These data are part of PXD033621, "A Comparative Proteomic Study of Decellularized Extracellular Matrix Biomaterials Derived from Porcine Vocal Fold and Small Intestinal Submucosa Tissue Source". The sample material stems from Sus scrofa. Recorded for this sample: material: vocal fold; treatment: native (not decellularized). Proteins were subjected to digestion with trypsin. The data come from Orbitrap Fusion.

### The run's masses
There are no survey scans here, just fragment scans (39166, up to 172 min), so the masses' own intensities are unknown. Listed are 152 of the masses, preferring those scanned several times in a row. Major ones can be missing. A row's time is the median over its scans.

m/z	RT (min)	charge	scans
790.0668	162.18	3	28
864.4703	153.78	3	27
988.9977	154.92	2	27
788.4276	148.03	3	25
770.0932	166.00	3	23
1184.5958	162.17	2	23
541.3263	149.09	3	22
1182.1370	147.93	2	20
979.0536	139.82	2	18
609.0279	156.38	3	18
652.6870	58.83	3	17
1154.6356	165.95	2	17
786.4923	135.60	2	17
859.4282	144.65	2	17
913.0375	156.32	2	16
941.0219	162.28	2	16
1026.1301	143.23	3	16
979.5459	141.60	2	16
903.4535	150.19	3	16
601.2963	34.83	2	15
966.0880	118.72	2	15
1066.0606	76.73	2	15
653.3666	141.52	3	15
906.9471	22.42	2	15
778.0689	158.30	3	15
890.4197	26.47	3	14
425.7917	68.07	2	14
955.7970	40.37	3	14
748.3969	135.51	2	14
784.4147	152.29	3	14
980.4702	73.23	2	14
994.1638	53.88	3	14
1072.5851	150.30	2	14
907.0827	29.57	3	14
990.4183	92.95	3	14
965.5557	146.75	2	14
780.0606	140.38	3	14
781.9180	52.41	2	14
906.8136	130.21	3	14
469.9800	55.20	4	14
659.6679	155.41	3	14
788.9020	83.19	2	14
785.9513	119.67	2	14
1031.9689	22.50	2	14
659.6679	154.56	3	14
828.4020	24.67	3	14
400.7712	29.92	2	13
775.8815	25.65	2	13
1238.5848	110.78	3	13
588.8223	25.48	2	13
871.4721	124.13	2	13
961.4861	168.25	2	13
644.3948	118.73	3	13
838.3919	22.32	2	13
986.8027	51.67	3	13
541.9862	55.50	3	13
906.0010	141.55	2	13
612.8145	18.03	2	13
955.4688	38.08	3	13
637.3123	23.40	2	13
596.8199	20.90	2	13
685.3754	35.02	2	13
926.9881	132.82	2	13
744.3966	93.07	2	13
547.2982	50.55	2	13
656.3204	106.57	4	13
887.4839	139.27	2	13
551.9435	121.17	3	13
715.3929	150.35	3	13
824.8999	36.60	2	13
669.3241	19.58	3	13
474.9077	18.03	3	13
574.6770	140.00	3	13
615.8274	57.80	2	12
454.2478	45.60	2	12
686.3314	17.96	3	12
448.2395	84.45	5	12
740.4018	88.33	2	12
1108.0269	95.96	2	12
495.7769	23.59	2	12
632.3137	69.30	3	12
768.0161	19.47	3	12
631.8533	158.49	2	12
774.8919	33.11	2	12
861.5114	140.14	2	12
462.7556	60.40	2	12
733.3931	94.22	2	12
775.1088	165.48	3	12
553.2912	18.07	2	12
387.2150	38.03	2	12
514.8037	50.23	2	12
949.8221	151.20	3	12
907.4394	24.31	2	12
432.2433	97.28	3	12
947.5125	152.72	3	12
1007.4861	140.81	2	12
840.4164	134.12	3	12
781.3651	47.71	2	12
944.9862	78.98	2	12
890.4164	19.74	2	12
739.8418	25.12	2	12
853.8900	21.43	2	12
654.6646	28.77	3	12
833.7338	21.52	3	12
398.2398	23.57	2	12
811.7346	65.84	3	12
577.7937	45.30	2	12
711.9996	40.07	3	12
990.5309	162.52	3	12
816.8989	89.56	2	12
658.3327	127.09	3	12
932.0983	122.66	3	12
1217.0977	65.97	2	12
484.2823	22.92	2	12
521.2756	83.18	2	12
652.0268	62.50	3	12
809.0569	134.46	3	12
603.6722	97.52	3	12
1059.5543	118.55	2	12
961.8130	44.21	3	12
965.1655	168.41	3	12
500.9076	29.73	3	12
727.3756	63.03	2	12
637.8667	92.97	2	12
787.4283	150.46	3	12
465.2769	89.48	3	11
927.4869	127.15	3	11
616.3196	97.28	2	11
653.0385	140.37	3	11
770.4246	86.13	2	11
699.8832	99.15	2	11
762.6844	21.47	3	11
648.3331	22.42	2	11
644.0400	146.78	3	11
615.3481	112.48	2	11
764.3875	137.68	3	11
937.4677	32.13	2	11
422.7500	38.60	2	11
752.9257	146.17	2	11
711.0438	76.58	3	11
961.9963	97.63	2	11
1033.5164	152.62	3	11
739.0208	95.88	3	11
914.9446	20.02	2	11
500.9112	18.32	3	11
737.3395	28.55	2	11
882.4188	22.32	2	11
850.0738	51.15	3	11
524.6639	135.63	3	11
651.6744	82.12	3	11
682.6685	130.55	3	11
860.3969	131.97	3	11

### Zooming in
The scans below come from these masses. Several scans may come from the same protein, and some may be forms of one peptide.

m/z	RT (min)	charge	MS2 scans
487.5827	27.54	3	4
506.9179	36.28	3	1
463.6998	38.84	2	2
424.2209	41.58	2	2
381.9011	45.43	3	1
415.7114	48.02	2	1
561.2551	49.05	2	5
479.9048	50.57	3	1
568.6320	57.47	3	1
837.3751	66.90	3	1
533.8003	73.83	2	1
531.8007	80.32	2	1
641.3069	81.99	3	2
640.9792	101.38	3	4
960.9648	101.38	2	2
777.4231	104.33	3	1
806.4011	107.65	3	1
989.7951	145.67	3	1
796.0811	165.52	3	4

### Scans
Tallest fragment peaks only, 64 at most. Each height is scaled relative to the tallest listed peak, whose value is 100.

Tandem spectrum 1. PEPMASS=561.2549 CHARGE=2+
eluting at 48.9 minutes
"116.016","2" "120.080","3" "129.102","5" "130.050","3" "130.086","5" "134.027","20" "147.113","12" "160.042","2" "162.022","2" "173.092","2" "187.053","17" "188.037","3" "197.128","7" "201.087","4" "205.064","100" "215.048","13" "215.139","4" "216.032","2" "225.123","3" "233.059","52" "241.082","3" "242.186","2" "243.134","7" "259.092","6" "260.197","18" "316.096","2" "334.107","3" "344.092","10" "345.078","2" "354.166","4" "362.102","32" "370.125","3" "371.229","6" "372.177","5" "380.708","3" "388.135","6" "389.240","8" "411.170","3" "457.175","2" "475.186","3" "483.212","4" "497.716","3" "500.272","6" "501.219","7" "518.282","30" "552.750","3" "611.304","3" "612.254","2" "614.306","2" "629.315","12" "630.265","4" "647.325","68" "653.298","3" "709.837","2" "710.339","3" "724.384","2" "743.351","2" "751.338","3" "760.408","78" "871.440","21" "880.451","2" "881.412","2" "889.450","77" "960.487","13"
Likeliest peptide: C[Carboxymethyl]AELEEELK (prob. 99%)
Assigned peaks: 129.10 = y1-H2O, 130.09 = y1-NH3, 134.03 = a1, 147.11 = y1, 173.09 = int(AE-CO), 201.09 = int(AE), 205.06 = a2, 215.05 = b2-H2O, 215.14 = int(EL-CO), 225.12 = int(EL-H2O), 233.06 = b2, 241.08 = int(EE-H2O), 242.19 = y2-H2O, 243.13 = int(EL), 259.09 = int(EE), 260.20 = y2, 334.11 = a3, 344.09 = b3-H2O, 354.17 = int(ELE-H2O), 362.10 = b3, 370.13 = int(EEE-H2O), 371.23 = y3-H2O, 372.18 = int(ELE), 380.71 = y6++, 388.14 = int(EEE), 389.24 = y3, 457.18 = b4-H2O, 475.19 = b4, 500.27 = y4-H2O, 501.22 = int(ELEE), 518.28 = y4, 629.32 = y5-H2O, 647.33 = y5, 760.41 = y6, 871.44 = y7-H2O, 889.45 = y7, 960.49 = y8

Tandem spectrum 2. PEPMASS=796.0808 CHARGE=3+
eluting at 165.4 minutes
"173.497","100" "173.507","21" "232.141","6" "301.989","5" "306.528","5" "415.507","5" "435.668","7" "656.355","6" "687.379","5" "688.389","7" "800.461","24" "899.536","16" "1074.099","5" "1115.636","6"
Likeliest peptide: VDASVALVC[Carboxymethyl]DLQNTVINDLIGR (prob. 60%); alternatively another sequence or form (prob. 40%)
Assigned peaks: 232.14 = y2, 656.36 = b7, 687.38 = y6, 800.46 = y7, 899.54 = y8

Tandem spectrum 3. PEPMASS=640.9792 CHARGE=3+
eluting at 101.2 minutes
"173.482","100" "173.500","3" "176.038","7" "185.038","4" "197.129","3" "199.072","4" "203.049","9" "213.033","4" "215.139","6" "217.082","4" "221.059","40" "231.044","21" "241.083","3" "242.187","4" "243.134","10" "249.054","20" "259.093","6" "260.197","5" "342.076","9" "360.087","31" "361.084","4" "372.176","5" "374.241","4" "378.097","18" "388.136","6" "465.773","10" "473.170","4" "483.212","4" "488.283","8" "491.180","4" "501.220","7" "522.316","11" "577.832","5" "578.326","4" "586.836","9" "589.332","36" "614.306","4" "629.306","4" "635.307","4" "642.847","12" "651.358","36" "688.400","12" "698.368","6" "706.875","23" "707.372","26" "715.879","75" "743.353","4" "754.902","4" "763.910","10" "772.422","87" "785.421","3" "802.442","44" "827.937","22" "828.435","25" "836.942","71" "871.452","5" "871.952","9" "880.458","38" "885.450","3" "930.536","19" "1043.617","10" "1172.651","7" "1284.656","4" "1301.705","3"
Likeliest peptide: C[Carboxymethyl]SELEEELKNVTNNLK (prob. 99%)
Assigned peaks: 199.07 = int(SE-H2O), 215.14 = int(EL-CO), 217.08 = int(SE), 221.06 = a2, 231.04 = b2-H2O, 241.08 = int(EE-H2O), 242.19 = y2-H2O, 243.13 = int(EL), 249.05 = b2, 259.09 = int(EE), 260.20 = y2, 360.09 = b3-H2O, 372.18 = int(ELE), 374.24 = y3, 378.10 = b3, 388.14 = int(EEE), 465.77 = y8++, 473.17 = b4-H2O, 488.28 = y4, 491.18 = b4, 501.22 = int(ELEE), 522.32 = y9++, 577.83 = y10-H2O++, 578.33 = y10-NH3++, 586.84 = y10++, 589.33 = y5, 635.31 = precursor-NH3+++, 642.85 = y11-NH3++, 651.36 = y11++, 688.40 = y6, 706.88 = y12-H2O++, 707.37 = y12-NH3++, 715.88 = y12++, 763.91 = y13-NH3++, 772.42 = y13++, 785.42 = y7-NH3, 802.44 = y7, 827.94 = y14-H2O++, 828.44 = y14-NH3++, 836.94 = y14++, 871.45 = y15-H2O++, 871.95 = y15-NH3++, 880.46 = y15++, 930.54 = y8, 1043.62 = y9, 1301.71 = y11

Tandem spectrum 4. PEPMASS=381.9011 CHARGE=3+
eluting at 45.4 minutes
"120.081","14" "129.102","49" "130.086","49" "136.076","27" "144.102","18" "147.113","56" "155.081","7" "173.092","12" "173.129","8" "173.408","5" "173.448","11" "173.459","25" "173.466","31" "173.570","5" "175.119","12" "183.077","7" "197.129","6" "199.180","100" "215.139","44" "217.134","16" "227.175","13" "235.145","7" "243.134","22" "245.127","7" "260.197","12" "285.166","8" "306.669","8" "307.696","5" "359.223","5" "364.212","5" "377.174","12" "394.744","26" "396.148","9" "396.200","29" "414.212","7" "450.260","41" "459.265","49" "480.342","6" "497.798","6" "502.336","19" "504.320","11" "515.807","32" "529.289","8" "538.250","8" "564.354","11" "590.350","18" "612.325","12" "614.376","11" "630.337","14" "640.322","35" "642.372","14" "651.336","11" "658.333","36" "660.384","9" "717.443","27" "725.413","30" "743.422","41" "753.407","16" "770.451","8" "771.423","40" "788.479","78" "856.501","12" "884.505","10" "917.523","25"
Likeliest peptide: LLEAGRPFIK (prob. 99%)
Assigned peaks: 120.08 = immonium F, 129.10 = y1-H2O, 130.09 = y1-NH3, 147.11 = y1, 199.18 = a2, 215.14 = int(LE-CO), 217.13 = int(PF-CO), 227.18 = b2, 243.13 = int(LE), 245.13 = int(PF), 260.20 = y2, 285.17 = int(AGR), 359.22 = y6++, 394.74 = y7++, 414.21 = int(EAGR), 450.26 = y8-H2O++, 459.27 = y8++, 504.32 = y4, 515.81 = y9++, 717.44 = y6, 788.48 = y7, 856.50 = a8, 884.51 = b8, 917.52 = y8

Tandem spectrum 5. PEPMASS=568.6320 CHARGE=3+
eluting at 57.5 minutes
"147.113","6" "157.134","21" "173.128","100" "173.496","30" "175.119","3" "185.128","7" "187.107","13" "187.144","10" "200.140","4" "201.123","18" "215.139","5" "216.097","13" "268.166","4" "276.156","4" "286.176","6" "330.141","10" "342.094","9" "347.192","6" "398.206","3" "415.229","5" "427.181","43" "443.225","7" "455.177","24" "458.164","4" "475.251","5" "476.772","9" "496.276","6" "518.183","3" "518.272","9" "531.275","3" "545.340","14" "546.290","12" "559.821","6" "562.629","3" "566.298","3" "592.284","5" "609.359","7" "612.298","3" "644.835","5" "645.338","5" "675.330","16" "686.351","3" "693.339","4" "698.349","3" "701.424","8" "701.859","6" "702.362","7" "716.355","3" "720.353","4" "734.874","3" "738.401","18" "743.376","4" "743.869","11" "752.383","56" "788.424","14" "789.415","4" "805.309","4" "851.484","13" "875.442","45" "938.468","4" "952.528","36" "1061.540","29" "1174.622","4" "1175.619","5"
Likeliest peptide: TVTNNLK[Carboxymethyl]SLEAQAEK (prob. 75%); alternatively another sequence or form (prob. 25%)
Assigned peaks: 147.11 = y1, 173.13 = a2, 201.12 = b2, 216.10 = int(TN), 276.16 = y2, 330.14 = int(TNN), 347.19 = y3, 398.21 = b4-H2O, 415.23 = b7++, 443.23 = int(TNNL), 475.25 = y4, 531.28 = y9++, 546.29 = y5, 562.63 = precursor-H2O+++, 644.84 = y11++, 645.34 = y11++ isotope, 675.33 = y6, 693.34 = y12-NH3++, 701.86 = y12++, 702.36 = y12++ isotope, 743.38 = y13-H2O++, 743.87 = y13-NH3++, 752.38 = y13++, 788.42 = y7, 875.44 = y8, 1061.54 = y9, 1174.62 = y10, 1175.62 = y10 isotope

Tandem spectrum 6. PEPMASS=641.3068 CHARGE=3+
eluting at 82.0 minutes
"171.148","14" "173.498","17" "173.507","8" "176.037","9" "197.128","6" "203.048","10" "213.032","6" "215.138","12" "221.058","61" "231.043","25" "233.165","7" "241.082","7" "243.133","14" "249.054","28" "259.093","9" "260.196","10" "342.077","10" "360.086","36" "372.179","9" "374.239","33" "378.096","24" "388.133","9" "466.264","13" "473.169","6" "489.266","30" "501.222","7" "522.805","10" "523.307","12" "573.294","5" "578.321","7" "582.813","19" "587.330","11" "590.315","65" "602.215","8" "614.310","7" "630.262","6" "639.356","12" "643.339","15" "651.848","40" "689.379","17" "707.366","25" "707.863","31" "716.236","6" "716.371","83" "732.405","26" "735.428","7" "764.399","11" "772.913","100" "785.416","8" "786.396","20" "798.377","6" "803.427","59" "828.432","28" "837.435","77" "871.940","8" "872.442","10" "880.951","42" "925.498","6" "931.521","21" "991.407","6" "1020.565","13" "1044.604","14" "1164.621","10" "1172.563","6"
Against scan 3, the neutral mass is about 0.98 Da heavier. Recurring here: that scan's b2, b3, y2 and y3. Moved by the same mass: that scan's y4 to 489.27, y5 to 590.32, y6 to 689.38, y7 to 803.43, y8 to 931.52.
Likeliest peptide: C[Carboxymethyl]SELEEELKNVTN[Deamidated]NLK (prob. 95%); alternatively C[Carboxymethyl]SELEEELKNVTNN[Deamidated]LK (prob. 5%)
The site of the modification is ambiguous.
Assigned peaks, assuming the first: 215.14 = int(EL-CO), 221.06 = a2, 231.04 = b2-H2O, 241.08 = int(EE-H2O), 243.13 = int(EL), 249.05 = b2, 259.09 = int(EE), 260.20 = y2, 360.09 = b3-H2O, 372.18 = int(ELE), 374.24 = y3, 378.10 = b3, 388.13 = int(EEE), 466.26 = y8++, 473.17 = b4-H2O, 489.27 = y4, 501.22 = int(ELEE), 522.81 = y9++, 523.31 = y9++ isotope, 573.29 = y5-NH3, 578.32 = y10-H2O++, 587.33 = y10++, 590.32 = y5, 602.22 = b5-H2O, 643.34 = y11-NH3++, 651.85 = y11++, 689.38 = y6, 707.37 = y12-H2O++, 707.86 = y12-NH3++, 716.37 = y12++, 764.40 = y13-NH3++, 772.91 = y13++, 785.42 = y7-H2O, 786.40 = y7-NH3, 803.43 = y7, 828.43 = y14-H2O++, 837.44 = y14++, 871.94 = y15-H2O++, 872.44 = y15-NH3++, 880.95 = y15++, 931.52 = y8, 1044.60 = y9

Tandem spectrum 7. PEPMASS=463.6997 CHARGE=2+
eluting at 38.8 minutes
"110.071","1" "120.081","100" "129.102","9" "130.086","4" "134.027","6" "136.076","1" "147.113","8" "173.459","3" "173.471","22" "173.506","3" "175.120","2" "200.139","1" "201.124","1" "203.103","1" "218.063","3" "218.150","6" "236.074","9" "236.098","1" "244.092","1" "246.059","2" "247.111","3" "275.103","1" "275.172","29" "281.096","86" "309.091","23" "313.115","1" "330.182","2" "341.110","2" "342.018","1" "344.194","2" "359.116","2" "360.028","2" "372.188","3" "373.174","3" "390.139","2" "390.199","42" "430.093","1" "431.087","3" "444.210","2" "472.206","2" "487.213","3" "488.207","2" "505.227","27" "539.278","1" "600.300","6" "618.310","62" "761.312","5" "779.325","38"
Likeliest peptide: not identified

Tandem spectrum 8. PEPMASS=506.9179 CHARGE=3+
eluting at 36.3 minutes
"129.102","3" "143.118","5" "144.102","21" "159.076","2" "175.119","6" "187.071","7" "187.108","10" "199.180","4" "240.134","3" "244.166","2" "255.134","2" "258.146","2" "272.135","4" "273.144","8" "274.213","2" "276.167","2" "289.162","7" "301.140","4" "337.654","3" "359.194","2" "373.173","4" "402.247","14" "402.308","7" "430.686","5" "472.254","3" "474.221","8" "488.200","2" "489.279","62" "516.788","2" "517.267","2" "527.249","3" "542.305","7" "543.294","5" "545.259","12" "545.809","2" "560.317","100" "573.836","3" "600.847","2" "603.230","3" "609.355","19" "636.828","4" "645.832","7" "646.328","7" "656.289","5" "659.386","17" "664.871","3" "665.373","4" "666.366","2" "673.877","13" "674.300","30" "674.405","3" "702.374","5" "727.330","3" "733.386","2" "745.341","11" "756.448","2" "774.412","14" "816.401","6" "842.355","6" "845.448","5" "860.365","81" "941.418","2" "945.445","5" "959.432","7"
Likeliest peptide: K[Carboxymethyl]ATDAEADVASLNR (prob. 75%); alternatively another sequence or form (prob. 25%)
Assigned peaks: 159.08 = int(AS), 175.12 = y1, 187.07 = int(DA), 240.13 = b2-H2O, 258.15 = b2, 272.14 = y2-NH3, 289.16 = y2, 337.65 = b6++, 359.19 = b3, 373.17 = b7++, 402.25 = y3, 430.69 = b8++, 472.25 = y4-NH3, 474.22 = b4, 489.28 = y4, 527.25 = b5-H2O, 542.31 = y5-H2O, 543.29 = y5-NH3, 545.26 = b5, 560.32 = y5, 656.29 = b6-H2O, 659.39 = y6, 674.30 = b6, 727.33 = b7-H2O, 745.34 = b7, 774.41 = y7, 842.36 = b8-H2O, 845.45 = y8, 860.37 = b8, 941.42 = b9-H2O, 959.43 = b9

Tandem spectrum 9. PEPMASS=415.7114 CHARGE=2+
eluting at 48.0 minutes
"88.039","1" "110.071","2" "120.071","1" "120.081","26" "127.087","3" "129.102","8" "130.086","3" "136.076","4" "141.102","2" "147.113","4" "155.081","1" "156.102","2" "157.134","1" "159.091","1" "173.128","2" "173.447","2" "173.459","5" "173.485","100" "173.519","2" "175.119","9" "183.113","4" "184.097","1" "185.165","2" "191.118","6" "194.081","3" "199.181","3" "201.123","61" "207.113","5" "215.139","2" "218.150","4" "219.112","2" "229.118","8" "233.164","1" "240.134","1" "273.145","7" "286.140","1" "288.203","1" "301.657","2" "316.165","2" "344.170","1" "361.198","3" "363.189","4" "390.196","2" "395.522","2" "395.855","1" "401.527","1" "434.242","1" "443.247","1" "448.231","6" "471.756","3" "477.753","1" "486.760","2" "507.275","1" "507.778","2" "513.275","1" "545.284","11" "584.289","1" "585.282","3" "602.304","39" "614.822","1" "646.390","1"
Likeliest peptide: DLGPSWR (prob. 99%)
Assigned peaks: 88.04 = a1, 127.09 = int(GP-CO), 155.08 = int(GP), 159.09 = immonium W, 175.12 = y1, 201.12 = a2, 229.12 = b2, 273.15 = y4++, 286.14 = b3, 301.66 = y5++, 344.17 = y2-NH3, 361.20 = y2, 448.23 = y3, 545.28 = y4, 584.29 = y5-H2O, 585.28 = y5-NH3, 602.30 = y5

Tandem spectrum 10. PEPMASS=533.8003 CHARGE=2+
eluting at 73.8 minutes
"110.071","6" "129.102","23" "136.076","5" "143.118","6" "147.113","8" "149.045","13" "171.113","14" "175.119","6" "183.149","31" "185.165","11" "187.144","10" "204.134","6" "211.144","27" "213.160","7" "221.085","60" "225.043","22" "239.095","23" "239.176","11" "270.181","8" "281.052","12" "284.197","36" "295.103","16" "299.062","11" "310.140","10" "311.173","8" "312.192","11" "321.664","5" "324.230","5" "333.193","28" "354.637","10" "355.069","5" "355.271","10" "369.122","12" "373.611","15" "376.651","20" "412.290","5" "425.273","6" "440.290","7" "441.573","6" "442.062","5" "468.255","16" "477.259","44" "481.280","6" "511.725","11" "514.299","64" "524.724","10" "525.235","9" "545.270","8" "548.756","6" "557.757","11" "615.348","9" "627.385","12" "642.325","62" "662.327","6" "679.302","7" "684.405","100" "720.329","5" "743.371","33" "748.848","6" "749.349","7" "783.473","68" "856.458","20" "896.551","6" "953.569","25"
Likeliest peptide: LPLTPPDWK (prob. 99%)
Assigned peaks: 129.10 = y1-H2O, 147.11 = y1, 183.15 = a2, 211.14 = b2, 310.14 = int(PPD), 312.19 = int(PLT), 321.66 = y5++, 324.23 = b3, 333.19 = y2, 425.27 = b4, 468.26 = y8-H2O++, 477.26 = y8++, 545.27 = y4, 642.33 = y5, 743.37 = y6, 856.46 = y7
Probably co-isolated: IGIVGLPNVGK/2 at m/z 533.83, with 171.11 = b2, 204.13 = y2, 284.20 = b3, 440.29 = b5, 514.30 = y5, 627.39 = y6, 684.41 = y7, 783.47 = y8, 896.55 = y9

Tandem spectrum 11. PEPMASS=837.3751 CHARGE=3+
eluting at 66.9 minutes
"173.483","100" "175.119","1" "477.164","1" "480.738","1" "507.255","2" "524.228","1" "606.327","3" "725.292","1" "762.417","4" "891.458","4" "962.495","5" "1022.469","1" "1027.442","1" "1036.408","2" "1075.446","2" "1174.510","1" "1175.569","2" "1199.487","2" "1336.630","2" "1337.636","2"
Likeliest peptide: DSC[Carboxymethyl]KGDSGGPLVC[Carboxymethyl]GGVAEGVVTSGSR (prob. 90%)
Assigned peaks: 175.12 = y1, 507.26 = y5, 606.33 = y6, 725.29 = b15++, 762.42 = y8, 891.46 = y9, 962.50 = y10, 1075.45 = b11, 1174.51 = b12, 1336.63 = y14, 1337.64 = y14 isotope

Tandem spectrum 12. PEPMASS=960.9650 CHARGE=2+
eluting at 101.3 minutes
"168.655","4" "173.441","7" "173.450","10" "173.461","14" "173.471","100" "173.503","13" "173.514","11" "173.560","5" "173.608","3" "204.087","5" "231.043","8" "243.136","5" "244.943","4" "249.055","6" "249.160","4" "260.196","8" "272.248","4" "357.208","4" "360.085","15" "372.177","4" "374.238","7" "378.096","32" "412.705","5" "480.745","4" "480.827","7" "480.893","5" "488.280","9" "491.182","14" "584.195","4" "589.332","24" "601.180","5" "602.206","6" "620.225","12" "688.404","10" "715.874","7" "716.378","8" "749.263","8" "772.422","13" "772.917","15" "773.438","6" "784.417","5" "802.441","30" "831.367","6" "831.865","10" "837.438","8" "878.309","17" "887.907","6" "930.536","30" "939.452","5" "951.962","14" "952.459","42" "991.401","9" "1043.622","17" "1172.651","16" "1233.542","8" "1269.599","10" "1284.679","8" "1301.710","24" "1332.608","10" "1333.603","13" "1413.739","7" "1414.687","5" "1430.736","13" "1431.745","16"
The same neutral mass as scan 3, at another charge and at about the same time. Recurring here: scan 3's y5, y6, y7, y8, y9, y11, y12++ and y13++.
Likeliest peptide: C[Carboxymethyl]SELEEELKNVTNNLK (prob. 99%)
Assigned peaks: 231.04 = b2-H2O, 243.14 = int(EL), 249.06 = b2, 260.20 = y2, 357.21 = y3-NH3, 360.09 = b3-H2O, 372.18 = int(ELE), 374.24 = y3, 378.10 = b3, 488.28 = y4, 491.18 = b4, 589.33 = y5, 602.21 = b5-H2O, 620.23 = b5, 688.40 = y6, 715.87 = y12++, 716.38 = y12++ isotope, 749.26 = b6, 772.42 = y13++, 772.92 = y13++ isotope, 784.42 = y7-H2O, 802.44 = y7, 831.37 = b14++, 831.87 = b14++ isotope, 878.31 = b7, 887.91 = b15++, 930.54 = y8, 951.96 = precursor-H2O++, 952.46 = precursor-NH3++, 991.40 = b8, 1043.62 = y9, 1172.65 = y10, 1233.54 = b10, 1284.68 = y11-NH3, 1301.71 = y11, 1332.61 = b11, 1333.60 = b11 isotope, 1413.74 = y12-NH3, 1430.74 = y12, 1431.75 = y12 isotope

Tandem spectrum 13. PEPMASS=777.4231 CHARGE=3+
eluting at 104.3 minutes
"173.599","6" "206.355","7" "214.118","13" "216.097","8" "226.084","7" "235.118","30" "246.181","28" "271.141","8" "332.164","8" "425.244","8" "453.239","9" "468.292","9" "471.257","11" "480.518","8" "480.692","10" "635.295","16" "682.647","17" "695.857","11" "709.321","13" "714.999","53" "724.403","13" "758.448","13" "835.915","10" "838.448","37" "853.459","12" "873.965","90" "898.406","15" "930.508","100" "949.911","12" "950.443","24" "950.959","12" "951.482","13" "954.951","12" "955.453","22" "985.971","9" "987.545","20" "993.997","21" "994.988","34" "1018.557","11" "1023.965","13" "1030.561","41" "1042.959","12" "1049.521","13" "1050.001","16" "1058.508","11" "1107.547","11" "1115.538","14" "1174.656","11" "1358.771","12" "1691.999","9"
Likeliest peptide: AAQSLLAC[Carboxymethyl]GVALGVLRPNYEVK (prob. 90%)
Assigned peaks: 216.10 = int(QS), 246.18 = y2, 271.14 = b3, 453.24 = y7++, 471.26 = b5, 635.30 = y5-NH3, 838.45 = y15++, 873.97 = y16++, 930.51 = y17++, 955.45 = b10-NH3, 1018.56 = y8, 1030.56 = y19++, 1174.66 = y10, 1358.77 = y12

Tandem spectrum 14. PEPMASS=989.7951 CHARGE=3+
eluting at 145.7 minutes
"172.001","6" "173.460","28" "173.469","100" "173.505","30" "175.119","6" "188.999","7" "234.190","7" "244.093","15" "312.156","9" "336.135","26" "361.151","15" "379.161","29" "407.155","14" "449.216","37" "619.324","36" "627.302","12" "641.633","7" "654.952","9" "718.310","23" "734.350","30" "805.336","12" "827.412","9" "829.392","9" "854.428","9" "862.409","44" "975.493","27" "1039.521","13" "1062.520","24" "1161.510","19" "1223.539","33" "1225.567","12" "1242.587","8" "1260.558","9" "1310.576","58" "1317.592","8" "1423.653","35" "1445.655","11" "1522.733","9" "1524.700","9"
Likeliest peptide: ADGYPDVSIDQVGQVLSC[Carboxymethyl]SLQDGLIC[Carboxymethyl]R (prob. 99%)
Assigned peaks: 175.12 = y1, 244.09 = b3, 312.16 = int(PDV), 336.14 = y2, 379.16 = a4, 407.16 = b4, 449.22 = y3, 619.32 = y5, 627.30 = int(PDVSID), 718.31 = b7, 734.35 = y6, 805.34 = b8, 862.41 = y7, 975.49 = y8, 1062.52 = y9, 1161.51 = b11, 1223.54 = y10, 1260.56 = b12, 1310.58 = y11, 1317.59 = b13, 1423.65 = y12, 1445.66 = b14, 1522.73 = y13

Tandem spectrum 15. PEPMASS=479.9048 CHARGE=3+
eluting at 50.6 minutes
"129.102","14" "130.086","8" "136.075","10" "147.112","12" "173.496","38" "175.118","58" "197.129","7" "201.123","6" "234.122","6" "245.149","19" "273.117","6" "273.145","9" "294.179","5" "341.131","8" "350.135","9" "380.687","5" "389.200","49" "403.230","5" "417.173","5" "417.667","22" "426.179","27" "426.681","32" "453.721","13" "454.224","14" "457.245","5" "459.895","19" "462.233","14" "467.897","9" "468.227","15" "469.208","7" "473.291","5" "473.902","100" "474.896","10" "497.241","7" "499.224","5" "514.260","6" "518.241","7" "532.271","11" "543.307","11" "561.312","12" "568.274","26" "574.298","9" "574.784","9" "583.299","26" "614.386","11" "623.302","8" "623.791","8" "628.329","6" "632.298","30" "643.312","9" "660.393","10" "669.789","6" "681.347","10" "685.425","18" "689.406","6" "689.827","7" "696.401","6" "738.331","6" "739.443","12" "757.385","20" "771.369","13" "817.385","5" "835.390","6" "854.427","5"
Likeliest peptide: RIQLVEEELDR with a calcium ion in place of two protons (+37.947 Da) (unlocalised) (prob. 90%)
Assigned peaks: 175.12 = y1, 273.12 = y2-NH3, 341.13 = y5-H2O++, 350.14 = y5++, 403.23 = y3, 453.72 = b7++, 454.22 = b7++ isotope, 473.90 = precursor-H2O+++, 514.26 = y4-H2O, 518.24 = b8++, 532.27 = y4, 574.78 = b9++, 632.30 = b10++, 739.44 = b6

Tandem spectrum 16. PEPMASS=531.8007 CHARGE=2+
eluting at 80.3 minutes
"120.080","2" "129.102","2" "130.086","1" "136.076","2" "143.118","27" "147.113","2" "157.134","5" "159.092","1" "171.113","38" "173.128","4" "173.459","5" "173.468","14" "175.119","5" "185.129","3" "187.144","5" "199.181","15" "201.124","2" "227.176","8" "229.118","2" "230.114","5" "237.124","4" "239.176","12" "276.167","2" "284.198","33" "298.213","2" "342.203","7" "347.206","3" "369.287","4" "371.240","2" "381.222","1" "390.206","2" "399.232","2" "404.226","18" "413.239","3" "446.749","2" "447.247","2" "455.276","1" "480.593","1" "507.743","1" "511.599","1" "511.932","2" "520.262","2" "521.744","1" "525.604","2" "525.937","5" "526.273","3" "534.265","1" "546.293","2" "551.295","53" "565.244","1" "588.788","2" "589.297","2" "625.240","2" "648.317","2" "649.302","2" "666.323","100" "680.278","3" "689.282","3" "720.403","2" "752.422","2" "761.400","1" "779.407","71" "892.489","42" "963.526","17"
Likeliest peptide: VALLDFGATR (prob. 99%)
Assigned peaks: 120.08 = immonium F, 143.12 = a2, 157.13 = int(AL-CO), 171.11 = b2, 175.12 = y1, 185.13 = int(AL), 199.18 = int(LL-CO), 201.12 = int(LD-CO), 227.18 = int(LL), 229.12 = int(LD), 230.11 = int(GAT), 276.17 = y2, 284.20 = b3, 298.21 = int(ALL), 342.20 = int(LLD), 347.21 = y3, 390.21 = y7++, 404.23 = y4, 413.24 = int(ALLD), 446.75 = y8++, 447.25 = y8++ isotope, 534.27 = y5-NH3, 551.30 = y5, 648.32 = y6-H2O, 666.32 = y6, 761.40 = y7-H2O, 779.41 = y7, 892.49 = y8, 963.53 = y9

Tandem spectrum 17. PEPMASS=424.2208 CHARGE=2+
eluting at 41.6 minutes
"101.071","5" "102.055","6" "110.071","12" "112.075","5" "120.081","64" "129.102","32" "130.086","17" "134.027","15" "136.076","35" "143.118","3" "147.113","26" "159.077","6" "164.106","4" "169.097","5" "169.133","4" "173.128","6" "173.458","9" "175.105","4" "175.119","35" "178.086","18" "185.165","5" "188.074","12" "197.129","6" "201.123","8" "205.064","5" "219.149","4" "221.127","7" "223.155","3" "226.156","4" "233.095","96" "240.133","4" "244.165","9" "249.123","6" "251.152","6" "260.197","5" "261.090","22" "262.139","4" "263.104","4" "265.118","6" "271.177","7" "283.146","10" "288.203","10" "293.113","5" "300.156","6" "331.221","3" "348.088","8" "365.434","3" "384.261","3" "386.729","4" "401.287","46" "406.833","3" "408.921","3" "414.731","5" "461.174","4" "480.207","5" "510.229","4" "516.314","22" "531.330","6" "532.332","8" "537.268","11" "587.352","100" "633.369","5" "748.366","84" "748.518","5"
Likeliest peptide: VC[Carboxymethyl]ADLIR (prob. 99%)
Assigned peaks: 175.12 = y1, 233.10 = a2, 261.09 = b2, 271.18 = y2-NH3, 288.20 = y2, 300.16 = int(ADL), 348.09 = int(C[Carboxymethyl]AD), 384.26 = y3-NH3, 401.29 = y3, 516.31 = y4, 587.35 = y5, 748.37 = y6

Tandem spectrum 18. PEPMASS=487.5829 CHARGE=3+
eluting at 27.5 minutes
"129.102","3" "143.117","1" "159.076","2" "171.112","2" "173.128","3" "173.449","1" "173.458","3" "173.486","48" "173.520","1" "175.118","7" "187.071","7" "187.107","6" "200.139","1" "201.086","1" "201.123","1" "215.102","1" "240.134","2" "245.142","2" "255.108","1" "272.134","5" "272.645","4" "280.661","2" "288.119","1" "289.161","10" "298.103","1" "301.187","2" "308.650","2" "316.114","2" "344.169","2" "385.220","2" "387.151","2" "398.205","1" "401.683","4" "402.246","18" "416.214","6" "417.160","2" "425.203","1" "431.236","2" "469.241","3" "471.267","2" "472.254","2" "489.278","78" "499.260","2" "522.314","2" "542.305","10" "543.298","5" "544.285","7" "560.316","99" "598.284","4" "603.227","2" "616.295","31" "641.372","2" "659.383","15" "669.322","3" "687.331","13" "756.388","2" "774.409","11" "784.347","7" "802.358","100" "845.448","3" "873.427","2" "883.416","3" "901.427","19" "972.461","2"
Likeliest peptide: KATDAEADVASLNR (prob. 99%)
Assigned peaks: 143.12 = int(VA-CO), 159.08 = int(AS), 171.11 = int(VA), 173.13 = int(SL-CO), 175.12 = y1, 187.07 = int(DA), 187.11 = int(DV-CO), 200.14 = b2, 201.09 = int(AE), 201.12 = int(SL), 215.10 = int(DV), 245.14 = y4++, 272.13 = y2-NH3, 280.66 = y5++, 288.12 = int(ATD), 289.16 = y2, 298.10 = int(DAE-H2O), 301.19 = b3, 308.65 = b6++, 316.11 = int(DAE), 344.17 = b7++, 385.22 = y3-NH3, 387.15 = int(DAEA), 398.21 = b4-H2O, 401.68 = b8++, 402.25 = y3, 416.21 = b4, 417.16 = int(TDAE), 469.24 = b5-H2O, 471.27 = y4-H2O, 472.25 = y4-NH3, 489.28 = y4, 542.31 = y5-H2O, 560.32 = y5, 598.28 = b6-H2O, 616.30 = b6, 641.37 = y6-H2O, 659.38 = y6, 669.32 = b7-H2O, 687.33 = b7, 774.41 = y7, 784.35 = b8-H2O, 802.36 = b8, 845.45 = y8, 873.43 = a9, 883.42 = b9-H2O, 901.43 = b9, 972.46 = b10

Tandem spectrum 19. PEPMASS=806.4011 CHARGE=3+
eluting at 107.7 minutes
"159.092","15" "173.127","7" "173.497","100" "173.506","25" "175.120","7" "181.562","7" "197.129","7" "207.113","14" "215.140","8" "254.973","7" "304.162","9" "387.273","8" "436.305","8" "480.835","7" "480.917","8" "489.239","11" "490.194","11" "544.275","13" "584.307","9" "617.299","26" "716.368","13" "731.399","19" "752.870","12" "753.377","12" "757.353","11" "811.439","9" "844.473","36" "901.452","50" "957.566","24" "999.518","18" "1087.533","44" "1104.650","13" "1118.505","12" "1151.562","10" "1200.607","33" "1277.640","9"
Likeliest peptide: TLQSTAAEQMGVIWGQVQGQER (prob. 90%)
Assigned peaks: 159.09 = immonium W, 175.12 = y1, 197.13 = b2-H2O, 215.14 = b2, 304.16 = y2, 489.24 = y4, 544.28 = y9++, 584.31 = b6-H2O, 617.30 = y5, 716.37 = y6, 901.45 = y8, 1087.53 = y9, 1118.51 = b11, 1200.61 = y10

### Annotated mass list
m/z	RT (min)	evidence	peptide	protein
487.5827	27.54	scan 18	KATDAEADVASLNR	TPM1
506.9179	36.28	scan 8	K[Carboxymethyl]ATDAEADVASLNR (uncertain)	TPM1, if the peptide is right
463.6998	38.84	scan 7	no label	-
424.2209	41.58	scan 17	VC[Carboxymethyl]ADLIR	RPS20
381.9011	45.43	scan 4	LLEAGRPFIK	ACADSB
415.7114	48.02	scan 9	DLGPSWR	COQ8A
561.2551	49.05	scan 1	C[Carboxymethyl]AELEEELK	TPM1
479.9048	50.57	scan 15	RIQLVEEELDR with a calcium ion in place of two protons (+37.947 Da) (unlocalised)	TPM1 (or a close relative)
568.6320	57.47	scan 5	TVTNNLK[Carboxymethyl]SLEAQAEK (uncertain)	TPM1, if the peptide is right
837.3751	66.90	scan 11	DSC[Carboxymethyl]KGDSGGPLVC[Carboxymethyl]GGVAEGVVTSGSR	CFD
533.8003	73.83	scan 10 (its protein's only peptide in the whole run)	LPLTPPDWK	Cytidine monophosphate-N-acetylneuraminic acid hydroxylase (A0A8D0NC45) (rests on one peptide)
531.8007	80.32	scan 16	VALLDFGATR	COQ8A
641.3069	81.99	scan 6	C[Carboxymethyl]SELEEELKNVTN[Deamidated]NLK (site uncertain)	a variant or close relative of TPM1
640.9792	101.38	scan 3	C[Carboxymethyl]SELEEELKNVTNNLK	a variant or close relative of TPM1
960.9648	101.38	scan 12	C[Carboxymethyl]SELEEELKNVTNNLK	a variant or close relative of TPM1
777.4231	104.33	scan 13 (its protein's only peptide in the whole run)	AAQSLLAC[Carboxymethyl]GVALGVLRPNYEVK	Peptidoglycan-recognition protein (A0A4X1W2B2) (rests on one peptide)
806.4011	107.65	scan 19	TLQSTAAEQMGVIWGQVQGQER	COQ8A
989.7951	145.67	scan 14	ADGYPDVSIDQVGQVLSC[Carboxymethyl]SLQDGLIC[Carboxymethyl]R	MUC5B
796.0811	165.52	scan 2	VDASVALVC[Carboxymethyl]DLQNTVINDLIGR (uncertain)	ACADSB, if the peptide is right

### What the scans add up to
- Scans 1, 3, 6, 12, 15 and 18: 4 peptides of Tropomyosin alpha-1 chain (TPM1, P42639) or of its close relatives. Scans 5 and 8 may belong here too.
- Scans 9, 16 and 19: 3 peptides of Atypical kinase COQ8A, mitochondrial (COQ8A, A0A5G2R212). These scans cover residues 42-63, 348-354 and 532-541 of its 677 residues.